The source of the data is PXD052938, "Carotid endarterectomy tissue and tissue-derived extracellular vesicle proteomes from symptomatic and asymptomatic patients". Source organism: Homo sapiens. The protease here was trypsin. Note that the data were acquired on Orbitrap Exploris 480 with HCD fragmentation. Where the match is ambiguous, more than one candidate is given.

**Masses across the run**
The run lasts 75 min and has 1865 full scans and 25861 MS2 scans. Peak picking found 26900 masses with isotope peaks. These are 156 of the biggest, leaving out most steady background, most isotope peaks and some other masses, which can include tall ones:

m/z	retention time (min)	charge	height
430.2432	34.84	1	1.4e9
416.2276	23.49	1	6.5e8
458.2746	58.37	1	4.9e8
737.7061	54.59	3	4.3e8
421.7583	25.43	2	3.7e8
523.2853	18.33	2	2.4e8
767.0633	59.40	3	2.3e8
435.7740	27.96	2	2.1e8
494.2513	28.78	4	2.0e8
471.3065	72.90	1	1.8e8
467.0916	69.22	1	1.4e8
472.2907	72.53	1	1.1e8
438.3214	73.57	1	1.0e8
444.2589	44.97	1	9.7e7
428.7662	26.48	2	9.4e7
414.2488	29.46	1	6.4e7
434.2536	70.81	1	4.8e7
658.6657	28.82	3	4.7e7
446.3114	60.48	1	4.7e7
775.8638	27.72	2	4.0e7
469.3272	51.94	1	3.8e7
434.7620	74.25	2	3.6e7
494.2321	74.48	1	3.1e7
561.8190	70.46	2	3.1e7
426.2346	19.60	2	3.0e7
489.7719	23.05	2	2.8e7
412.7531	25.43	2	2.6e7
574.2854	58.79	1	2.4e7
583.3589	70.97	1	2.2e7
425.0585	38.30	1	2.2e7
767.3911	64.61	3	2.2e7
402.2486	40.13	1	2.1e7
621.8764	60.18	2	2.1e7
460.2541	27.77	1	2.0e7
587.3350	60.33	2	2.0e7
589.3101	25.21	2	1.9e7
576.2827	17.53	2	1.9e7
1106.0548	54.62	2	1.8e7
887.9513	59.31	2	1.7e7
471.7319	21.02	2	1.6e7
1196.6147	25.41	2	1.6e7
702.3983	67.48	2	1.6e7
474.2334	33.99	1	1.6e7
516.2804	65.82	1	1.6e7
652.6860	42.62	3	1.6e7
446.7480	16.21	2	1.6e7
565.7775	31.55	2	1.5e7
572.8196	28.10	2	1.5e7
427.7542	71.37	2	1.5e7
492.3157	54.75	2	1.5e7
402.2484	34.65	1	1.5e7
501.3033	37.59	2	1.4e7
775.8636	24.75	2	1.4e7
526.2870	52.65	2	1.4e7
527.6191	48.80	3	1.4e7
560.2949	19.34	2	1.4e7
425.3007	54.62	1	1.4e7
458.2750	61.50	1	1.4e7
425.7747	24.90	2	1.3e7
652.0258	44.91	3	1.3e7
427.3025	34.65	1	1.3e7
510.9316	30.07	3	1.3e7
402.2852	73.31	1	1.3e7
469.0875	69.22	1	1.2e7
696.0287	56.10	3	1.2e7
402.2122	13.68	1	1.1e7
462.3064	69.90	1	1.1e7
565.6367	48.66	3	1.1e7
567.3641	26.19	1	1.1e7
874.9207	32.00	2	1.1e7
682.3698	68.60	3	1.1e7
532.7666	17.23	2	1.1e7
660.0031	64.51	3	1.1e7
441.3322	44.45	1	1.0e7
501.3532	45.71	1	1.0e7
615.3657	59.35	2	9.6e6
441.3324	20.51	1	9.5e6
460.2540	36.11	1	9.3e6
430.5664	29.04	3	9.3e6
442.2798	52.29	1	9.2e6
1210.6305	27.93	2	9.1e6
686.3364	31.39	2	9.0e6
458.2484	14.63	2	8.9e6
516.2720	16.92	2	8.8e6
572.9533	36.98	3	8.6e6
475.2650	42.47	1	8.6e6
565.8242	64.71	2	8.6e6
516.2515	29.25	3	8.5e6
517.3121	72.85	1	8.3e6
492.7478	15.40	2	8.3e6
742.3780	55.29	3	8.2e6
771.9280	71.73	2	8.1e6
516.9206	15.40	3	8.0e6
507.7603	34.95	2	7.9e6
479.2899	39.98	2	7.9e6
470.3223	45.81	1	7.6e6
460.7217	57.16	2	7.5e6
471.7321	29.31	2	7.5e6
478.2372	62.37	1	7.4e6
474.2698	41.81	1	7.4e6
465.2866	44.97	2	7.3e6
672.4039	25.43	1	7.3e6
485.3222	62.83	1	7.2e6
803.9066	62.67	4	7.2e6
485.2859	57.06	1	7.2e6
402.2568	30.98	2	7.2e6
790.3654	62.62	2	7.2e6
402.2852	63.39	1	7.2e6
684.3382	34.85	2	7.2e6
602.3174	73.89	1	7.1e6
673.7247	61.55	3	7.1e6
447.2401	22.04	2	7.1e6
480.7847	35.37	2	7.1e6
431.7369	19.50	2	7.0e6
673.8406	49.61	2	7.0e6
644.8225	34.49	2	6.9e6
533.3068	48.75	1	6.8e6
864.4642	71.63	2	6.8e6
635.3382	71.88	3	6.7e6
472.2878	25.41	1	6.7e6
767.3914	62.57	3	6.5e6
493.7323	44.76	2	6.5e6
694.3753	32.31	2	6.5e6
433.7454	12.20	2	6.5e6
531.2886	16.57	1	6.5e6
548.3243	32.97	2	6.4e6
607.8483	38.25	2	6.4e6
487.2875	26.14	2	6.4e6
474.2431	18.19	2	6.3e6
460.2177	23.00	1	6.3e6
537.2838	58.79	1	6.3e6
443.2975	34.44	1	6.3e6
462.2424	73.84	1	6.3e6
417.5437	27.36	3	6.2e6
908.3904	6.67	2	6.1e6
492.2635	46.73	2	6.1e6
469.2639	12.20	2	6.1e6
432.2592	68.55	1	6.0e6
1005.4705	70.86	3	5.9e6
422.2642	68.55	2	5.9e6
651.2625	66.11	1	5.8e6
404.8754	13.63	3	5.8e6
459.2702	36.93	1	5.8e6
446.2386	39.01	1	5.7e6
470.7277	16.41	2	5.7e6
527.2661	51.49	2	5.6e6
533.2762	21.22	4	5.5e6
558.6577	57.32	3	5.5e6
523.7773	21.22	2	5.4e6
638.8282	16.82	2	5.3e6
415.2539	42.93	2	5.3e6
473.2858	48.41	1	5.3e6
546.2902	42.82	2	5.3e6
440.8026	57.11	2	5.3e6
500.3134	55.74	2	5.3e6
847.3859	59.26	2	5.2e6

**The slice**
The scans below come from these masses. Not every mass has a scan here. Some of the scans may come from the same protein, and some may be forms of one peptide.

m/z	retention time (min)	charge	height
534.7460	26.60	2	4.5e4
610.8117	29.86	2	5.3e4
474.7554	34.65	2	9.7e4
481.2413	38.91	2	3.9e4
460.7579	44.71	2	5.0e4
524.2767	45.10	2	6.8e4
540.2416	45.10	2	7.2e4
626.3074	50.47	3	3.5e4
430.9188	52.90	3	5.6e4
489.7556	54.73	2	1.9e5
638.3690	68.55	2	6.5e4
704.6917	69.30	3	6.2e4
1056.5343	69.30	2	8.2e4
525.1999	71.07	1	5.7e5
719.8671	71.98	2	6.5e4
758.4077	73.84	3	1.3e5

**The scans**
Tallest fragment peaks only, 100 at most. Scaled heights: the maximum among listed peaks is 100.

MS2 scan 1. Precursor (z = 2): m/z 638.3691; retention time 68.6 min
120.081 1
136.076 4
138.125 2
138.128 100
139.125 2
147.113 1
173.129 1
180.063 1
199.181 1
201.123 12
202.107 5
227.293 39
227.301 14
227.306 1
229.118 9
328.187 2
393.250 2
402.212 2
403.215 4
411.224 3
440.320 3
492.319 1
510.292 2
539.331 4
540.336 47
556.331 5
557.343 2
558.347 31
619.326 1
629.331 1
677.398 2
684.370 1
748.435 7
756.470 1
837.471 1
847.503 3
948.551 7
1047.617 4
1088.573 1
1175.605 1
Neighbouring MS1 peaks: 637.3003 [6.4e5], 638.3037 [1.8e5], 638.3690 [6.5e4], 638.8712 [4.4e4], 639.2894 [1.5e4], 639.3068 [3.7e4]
Fragment matches:
- 147.113: y1 +K
- 393.250: y3 +FV
- 492.319: y4 +V
- 677.398: y6 +NA
- 748.435: y7 +A
- 847.503: y8 +V
- 948.551: y9 +T
- 1047.617: y10 +V
- 229.118: b2 +DI
- 328.187: b3 +V
- 411.224: b4-H2O
- 510.292: b5-H2O
- 201.123: a2
- 120.081: imm F
Sequence: DIVTVANAVFVK (confident)

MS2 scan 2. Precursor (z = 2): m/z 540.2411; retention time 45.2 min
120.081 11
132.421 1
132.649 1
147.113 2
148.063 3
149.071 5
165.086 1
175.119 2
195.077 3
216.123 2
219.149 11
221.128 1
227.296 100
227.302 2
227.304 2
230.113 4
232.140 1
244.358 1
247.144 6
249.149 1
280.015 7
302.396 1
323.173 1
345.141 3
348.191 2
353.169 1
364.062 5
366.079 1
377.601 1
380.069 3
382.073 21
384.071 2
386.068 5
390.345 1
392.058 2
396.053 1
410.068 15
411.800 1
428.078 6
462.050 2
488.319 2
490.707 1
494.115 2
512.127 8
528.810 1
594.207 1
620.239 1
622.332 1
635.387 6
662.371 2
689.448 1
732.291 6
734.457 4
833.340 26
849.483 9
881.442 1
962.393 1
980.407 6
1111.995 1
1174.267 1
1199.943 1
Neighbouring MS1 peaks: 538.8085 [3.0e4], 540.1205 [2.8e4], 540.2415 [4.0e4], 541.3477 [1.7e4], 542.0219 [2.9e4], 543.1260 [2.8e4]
Fragment matches:
- 148.063: y1 +E
- 833.340: y6
- 980.407: y7 +F
- 247.144: b2 +VF
- 962.393: y7-H2O
- 219.149: a2
- 120.081: imm F
Sequence: VFDIFM(ox)YE (confident)

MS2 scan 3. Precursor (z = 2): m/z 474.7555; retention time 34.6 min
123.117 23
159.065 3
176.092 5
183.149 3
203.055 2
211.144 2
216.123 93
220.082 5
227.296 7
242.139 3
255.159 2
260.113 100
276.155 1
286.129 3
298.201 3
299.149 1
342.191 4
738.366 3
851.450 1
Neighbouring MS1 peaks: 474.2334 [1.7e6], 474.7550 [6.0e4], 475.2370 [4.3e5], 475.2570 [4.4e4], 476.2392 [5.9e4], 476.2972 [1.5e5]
Fragment matches:
- 276.155: y2 +EK
- 738.366: y6
- 851.450: y7 +L
- 211.144: b2 +PL
- 183.149: a2
Sequence: PLFTVDEK (leaning)

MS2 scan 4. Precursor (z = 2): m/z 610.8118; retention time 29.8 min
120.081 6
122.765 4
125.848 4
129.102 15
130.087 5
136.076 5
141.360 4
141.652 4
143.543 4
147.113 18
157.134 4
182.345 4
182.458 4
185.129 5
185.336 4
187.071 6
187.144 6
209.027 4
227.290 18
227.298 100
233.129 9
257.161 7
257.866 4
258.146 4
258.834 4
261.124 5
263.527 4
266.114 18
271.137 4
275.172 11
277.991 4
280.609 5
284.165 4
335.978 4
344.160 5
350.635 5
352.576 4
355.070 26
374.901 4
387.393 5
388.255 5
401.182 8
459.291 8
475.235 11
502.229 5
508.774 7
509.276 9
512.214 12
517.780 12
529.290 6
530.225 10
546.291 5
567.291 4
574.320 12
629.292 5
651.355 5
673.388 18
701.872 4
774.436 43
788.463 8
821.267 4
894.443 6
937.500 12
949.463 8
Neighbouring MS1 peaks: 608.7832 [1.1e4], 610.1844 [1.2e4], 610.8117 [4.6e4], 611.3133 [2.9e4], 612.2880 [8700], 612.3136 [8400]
Fragment matches:
- 147.113: y1 +K
- 275.172: y2 +Q
- 388.255: y3 +I
- 459.291: y4 +A
- 574.320: y5 +D
- 673.388: y6 +V
- 774.436: y7 +T
- 937.500: y8 +Y
- 517.780: y9++ +P
- 546.291: y10++ +G
- 187.071: b2 +EG
- 129.102: y1-H2O
- 130.087: y1-NH3
- 257.161: y2-H2O
- 258.146: y2-NH3
- 508.774: y9-H2O++
- 266.114: b3-H2O
- 530.225: b5-H2O
- 629.292: b6-H2O
- 136.076: imm Y
- 509.276: y9-H2O++ isotope
Sequence: EGPYTVDAIQK (confident)

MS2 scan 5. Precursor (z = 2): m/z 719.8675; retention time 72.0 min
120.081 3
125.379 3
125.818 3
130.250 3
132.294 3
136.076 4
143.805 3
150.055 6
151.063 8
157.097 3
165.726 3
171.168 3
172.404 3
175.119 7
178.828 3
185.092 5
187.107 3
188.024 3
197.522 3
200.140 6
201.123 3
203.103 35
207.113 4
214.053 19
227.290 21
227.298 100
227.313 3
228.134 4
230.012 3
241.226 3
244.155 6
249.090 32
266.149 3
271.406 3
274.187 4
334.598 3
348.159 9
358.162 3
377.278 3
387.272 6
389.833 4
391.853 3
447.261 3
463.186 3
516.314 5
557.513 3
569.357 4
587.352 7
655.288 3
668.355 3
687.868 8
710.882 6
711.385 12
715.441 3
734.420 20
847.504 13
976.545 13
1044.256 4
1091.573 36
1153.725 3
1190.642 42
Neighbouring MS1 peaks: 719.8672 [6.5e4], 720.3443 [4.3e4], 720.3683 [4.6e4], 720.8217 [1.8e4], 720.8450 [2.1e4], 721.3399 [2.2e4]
Fragment matches:
- 175.119: y1 +R
- 274.187: y2 +V
- 387.272: y3 +I
- 516.314: y4 +E
- 587.352: y5 +A
- 734.420: y6 +F
- 847.504: y7 +L
- 976.545: y8 +E
- 1091.573: y9 +D
- 1190.642: y10 +V
- 249.090: b2 +TM(ox)
- 348.159: b3 +V
- 463.186: b4 +D
- 185.092: b2-CH4SO
- 687.868: parent-CH4SO++
- 358.162: internal DEL
- 120.081: imm F
Sequence: TM(ox)VDELFAEIVR (confident)

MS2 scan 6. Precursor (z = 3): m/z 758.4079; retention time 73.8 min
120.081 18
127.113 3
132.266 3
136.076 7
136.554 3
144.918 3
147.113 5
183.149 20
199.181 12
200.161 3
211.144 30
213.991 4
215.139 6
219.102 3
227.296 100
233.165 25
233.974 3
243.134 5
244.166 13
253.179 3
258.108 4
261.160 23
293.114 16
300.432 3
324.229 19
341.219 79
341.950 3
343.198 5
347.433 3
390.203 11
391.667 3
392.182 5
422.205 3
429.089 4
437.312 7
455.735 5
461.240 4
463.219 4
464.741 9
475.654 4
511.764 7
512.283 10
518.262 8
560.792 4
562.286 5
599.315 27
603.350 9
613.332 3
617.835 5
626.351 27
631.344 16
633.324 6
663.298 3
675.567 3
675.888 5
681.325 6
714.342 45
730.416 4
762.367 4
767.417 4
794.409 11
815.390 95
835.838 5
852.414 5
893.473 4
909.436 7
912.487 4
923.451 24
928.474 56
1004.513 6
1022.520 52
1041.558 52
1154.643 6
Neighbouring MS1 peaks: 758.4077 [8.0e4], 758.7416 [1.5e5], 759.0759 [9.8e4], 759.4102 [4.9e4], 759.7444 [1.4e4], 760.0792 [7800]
Fragment matches:
- 147.113: y1 +K
- 244.166: y2 +P
- 341.219: y3 +P
- 512.283: y5 +GN
- 599.315: y6 +S
- 714.342: y7 +D
- 815.390: y8 +T
- 928.474: y9 +I
- 464.741: y9++
- 1041.558: y10 +I
- 1154.643: y11 +I
- 626.351: y12++ +P
- 675.888: y13++ +V
- 261.160: b2 +FL
- 390.203: b3 +E
- 461.240: b4 +A
- 518.262: b5 +G
- 631.344: b6 +I
- 794.409: b7 +Y
- 923.451: b8 +E
- 1022.520: b9 +V
- 455.735: y9-H2O++
- 617.835: y12-NH3++
- 613.332: b6-H2O
- 1004.513: b9-H2O
- 233.165: a2
- 603.350: a6
- 183.149: internal PI-CO
- 211.144: internal PI
- 215.139: internal IT
- 243.134: internal LE
- 258.108: internal EAG
- 293.114: internal YE
- 324.229: internal PII
- 392.182: internal YEV
- 437.312: internal PIII
- 463.219: internal GIYE
- 120.081: imm F
- 136.076: imm Y
Sequence: FLEAGIYEVPIIITDSGNPPK (confident)

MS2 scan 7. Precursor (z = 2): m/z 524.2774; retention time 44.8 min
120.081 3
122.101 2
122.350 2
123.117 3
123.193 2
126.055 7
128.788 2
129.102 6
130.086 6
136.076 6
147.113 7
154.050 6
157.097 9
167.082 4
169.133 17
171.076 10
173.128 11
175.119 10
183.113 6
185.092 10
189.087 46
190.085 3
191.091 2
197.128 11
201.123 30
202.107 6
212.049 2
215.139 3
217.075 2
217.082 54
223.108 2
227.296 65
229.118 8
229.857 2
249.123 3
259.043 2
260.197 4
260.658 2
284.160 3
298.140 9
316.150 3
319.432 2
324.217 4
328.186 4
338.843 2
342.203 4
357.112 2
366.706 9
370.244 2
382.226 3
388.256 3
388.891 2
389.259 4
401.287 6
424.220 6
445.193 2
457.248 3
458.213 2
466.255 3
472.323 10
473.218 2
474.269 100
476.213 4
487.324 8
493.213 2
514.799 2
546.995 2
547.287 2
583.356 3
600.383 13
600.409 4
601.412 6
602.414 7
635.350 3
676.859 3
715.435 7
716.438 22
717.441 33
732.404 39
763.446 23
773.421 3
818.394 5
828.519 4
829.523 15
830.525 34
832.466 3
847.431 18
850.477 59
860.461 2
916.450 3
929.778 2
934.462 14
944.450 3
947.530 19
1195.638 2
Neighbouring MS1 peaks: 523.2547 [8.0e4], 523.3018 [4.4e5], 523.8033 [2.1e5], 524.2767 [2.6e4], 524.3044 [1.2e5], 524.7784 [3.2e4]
Fragment matches:
- 147.113: y1 +K
- 260.197: y2 +L
- 635.350: y5 +ANW(kyn)
- 732.404: y6 +P
- 366.706: y6++
- 847.431: y7 +D
- 424.220: y7++
- 934.462: y8 +S
- 201.123: b2 +LS
- 316.150: b3 +D
- 129.102: y1-H2O
- 130.086: y1-NH3
- 547.287: y4-NH3
- 916.450: y8-H2O
- 183.113: b2-H2O
- 298.140: b3-H2O
- 173.128: a2
Sequence: LSDPANW(kyn)LK (fairly confident)

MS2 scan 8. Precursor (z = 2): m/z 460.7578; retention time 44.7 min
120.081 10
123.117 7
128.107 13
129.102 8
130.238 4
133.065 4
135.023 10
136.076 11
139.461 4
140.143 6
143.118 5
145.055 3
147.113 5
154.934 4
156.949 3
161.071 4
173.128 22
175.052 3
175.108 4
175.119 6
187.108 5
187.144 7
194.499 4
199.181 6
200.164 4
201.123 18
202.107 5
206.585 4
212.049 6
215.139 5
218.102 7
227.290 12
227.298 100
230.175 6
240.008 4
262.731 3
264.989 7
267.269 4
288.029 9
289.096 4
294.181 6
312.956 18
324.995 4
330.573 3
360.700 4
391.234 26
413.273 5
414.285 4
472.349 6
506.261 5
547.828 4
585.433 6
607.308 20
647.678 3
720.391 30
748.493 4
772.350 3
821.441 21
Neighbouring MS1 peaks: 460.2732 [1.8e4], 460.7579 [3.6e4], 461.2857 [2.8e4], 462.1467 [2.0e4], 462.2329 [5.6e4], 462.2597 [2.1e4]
Fragment matches:
- 147.113: y1 +K
- 294.181: y2 +F
- 391.234: y3 +P
- 506.261: y4 +D
- 607.308: y5 +T
- 720.391: y6 +I
- 360.700: y6++
- 821.441: y7 +T
- 201.123: b2 +VT
- 129.102: y1-H2O
- 173.128: a2
- 120.081: imm F
Sequence: VTITDPFK (confident)

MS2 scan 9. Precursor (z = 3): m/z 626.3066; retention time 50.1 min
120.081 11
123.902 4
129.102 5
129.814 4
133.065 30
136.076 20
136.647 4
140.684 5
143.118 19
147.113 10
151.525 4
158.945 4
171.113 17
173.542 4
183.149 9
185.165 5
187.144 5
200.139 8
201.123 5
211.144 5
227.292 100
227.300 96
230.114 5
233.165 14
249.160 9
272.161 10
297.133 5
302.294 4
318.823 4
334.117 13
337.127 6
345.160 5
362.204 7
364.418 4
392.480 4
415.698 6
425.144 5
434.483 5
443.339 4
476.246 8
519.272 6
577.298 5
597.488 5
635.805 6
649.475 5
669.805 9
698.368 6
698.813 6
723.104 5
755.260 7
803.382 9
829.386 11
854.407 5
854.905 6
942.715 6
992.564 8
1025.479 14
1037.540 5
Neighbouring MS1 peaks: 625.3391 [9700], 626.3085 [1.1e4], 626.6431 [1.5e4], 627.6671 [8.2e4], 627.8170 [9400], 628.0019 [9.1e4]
Fragment matches:
- 147.113: y1 +K
- 362.204: y3 +SQ
- 476.246: y4 +N
- 829.386: y6 +YW(kyn)
- 669.805: y11++
- 803.382: y14++ +PLG
- 171.113: b2 +AV
- 272.161: b3 +T
- 129.102: y1-H2O
- 230.114: y4-NH3++
- 143.118: a2
- 577.298: internal PLGPPD
- 136.076: imm Y
Sequence: AVTPLGPPDAEYW(kyn)NSQK (tentative)

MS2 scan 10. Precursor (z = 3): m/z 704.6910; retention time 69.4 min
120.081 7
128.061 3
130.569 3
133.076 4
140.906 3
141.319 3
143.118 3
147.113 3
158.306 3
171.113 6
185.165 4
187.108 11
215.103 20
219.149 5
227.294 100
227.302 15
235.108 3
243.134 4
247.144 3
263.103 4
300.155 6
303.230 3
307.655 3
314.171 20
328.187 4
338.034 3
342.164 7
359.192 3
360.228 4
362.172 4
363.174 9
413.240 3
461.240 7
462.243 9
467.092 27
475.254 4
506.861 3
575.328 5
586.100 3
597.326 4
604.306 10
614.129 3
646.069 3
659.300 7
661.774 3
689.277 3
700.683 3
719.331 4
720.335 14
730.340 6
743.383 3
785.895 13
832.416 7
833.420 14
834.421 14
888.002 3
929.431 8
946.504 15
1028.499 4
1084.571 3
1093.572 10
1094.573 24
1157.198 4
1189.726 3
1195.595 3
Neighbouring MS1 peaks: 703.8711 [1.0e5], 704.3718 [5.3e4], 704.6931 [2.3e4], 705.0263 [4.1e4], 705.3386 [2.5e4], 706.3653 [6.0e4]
Fragment matches:
- 147.113: y1 +K
- 359.192: y3 +PD
- 659.300: y7
- 730.340: y8 +A
- 929.431: y10 +AQ
- 1028.499: y11 +V
- 785.895: y17++
- 171.113: b2 +GL
- 300.155: b3 +E
- 413.240: b4 +L
- 1084.571: b11
- 342.164: y3-NH3
- 143.118: a2
- 120.081: imm F
Sequence: GLELEPGAGLFVAQAGGADPDK (fairly confident)
Likely interfering peptide: DVVFLLDGSEGVR [z=2] - b2 215.103, b3 314.171, b4 461.240, y6 604.306, y7 719.331, y8 832.416

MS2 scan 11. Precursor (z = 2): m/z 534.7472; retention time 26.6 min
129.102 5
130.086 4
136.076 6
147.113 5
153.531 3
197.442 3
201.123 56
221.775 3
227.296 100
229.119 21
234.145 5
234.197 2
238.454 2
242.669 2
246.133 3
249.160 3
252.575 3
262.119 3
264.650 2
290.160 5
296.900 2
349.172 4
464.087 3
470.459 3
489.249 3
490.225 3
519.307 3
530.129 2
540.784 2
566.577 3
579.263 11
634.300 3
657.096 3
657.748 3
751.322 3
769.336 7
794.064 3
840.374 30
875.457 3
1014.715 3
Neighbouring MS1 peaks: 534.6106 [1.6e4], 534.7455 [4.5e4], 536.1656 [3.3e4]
Fragment matches:
- 147.113: y1 +K
- 234.145: y2 +S
- 349.172: y3 +D
- 579.263: y5 +TE
- 769.336: y6 +W(kyn)
- 840.374: y7 +A
- 229.119: b2 +DI
- 490.225: b4 +AW(kyn)
- 129.102: y1-H2O
- 130.086: y1-NH3
- 751.322: y6-H2O
- 201.123: a2
- 262.119: internal AW(kyn)
Sequence: DIAW(kyn)TEDSK (fairly confident)

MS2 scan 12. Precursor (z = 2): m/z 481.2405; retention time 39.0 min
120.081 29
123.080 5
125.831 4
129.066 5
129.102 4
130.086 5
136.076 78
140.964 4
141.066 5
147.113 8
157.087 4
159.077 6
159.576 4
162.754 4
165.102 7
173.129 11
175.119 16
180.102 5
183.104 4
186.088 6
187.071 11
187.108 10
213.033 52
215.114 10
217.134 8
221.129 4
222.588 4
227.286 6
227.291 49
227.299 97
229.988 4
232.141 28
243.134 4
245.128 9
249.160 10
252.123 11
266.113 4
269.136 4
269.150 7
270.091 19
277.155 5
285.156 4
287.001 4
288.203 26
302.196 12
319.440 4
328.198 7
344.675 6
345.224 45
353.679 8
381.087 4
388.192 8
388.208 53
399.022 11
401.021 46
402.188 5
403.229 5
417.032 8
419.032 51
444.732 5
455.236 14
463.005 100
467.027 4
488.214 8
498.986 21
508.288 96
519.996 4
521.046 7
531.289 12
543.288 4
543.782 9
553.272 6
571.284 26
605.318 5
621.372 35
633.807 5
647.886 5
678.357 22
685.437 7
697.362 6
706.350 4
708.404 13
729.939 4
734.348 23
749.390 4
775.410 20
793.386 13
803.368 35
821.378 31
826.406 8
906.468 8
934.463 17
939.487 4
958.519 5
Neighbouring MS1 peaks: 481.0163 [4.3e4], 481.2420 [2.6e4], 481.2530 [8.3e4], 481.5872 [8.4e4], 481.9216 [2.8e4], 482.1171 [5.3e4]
Fragment matches:
- 175.119: y1 +R
- 288.203: y2 +L
- 403.229: y3 +D
- 531.289: y4 +Q
- 678.357: y5 +F
- 775.410: y6 +P
- 388.208: y6++
- 187.071: b2 +AD
- 266.113: b3-H2O
- 159.077: a2
- 120.081: imm F
Sequence: ADPFQDLR (fairly confident)

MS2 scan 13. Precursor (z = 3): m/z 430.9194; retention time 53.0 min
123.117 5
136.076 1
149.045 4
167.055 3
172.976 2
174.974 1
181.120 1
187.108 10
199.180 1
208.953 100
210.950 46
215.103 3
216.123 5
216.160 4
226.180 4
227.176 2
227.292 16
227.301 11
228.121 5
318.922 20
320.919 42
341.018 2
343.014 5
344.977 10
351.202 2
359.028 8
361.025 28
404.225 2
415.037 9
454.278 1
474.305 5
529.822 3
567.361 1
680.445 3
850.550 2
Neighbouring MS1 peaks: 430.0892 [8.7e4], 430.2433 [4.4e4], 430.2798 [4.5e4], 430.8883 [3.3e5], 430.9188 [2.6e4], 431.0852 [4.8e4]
Fragment matches:
- 454.278: y4
- 567.361: y5 +L
- 680.445: y6 +L
- 850.550: y8 +GI
- 474.305: y9++ +P
- 215.103: b2 +DV
- 529.822: y10-H2O++
- 187.108: a2
Sequence: DVEPGILLHGLK (fairly confident)

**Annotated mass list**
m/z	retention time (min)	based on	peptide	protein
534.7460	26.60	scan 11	DIAW(kyn)TEDSK	WDR1
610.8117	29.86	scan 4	EGPYTVDAIQK	DMD
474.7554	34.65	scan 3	PLFTVDEK (uncertain)	SGCG, if the peptide is right
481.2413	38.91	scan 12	ADPFQDLR	SGCG
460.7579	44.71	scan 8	VTITDPFK	DSTN
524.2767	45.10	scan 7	LSDPANW(kyn)LK	CDH2
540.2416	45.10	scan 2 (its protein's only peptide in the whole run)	VFDIFM(ox)YE	EVI5L (rests on one peptide)
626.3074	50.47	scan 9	AVTPLGPPDAEYW(kyn)NSQK (only a guess)	HLA-DQB1, if the peptide is right
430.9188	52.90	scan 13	DVEPGILLHGLK	IGF1R
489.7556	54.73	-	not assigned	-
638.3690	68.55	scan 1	DIVTVANAVFVK	SERPINE2
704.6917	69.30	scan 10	GLELEPGAGLFVAQAGGADPDK	COL18A1
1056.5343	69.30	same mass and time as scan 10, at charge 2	GLELEPGAGLFVAQAGGADPDK	COL18A1
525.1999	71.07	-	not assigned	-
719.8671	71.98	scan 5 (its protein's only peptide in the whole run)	TM(ox)VDELFAEIVR	RAP2A (rests on one peptide)
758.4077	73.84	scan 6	FLEAGIYEVPIIITDSGNPPK	CDH2

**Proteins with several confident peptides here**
- Scans 6 and 7: 2 peptides of Cadherin-2 (CDH2, P19022). These scans cover residues 537-545 and 670-690 of its 906 residues.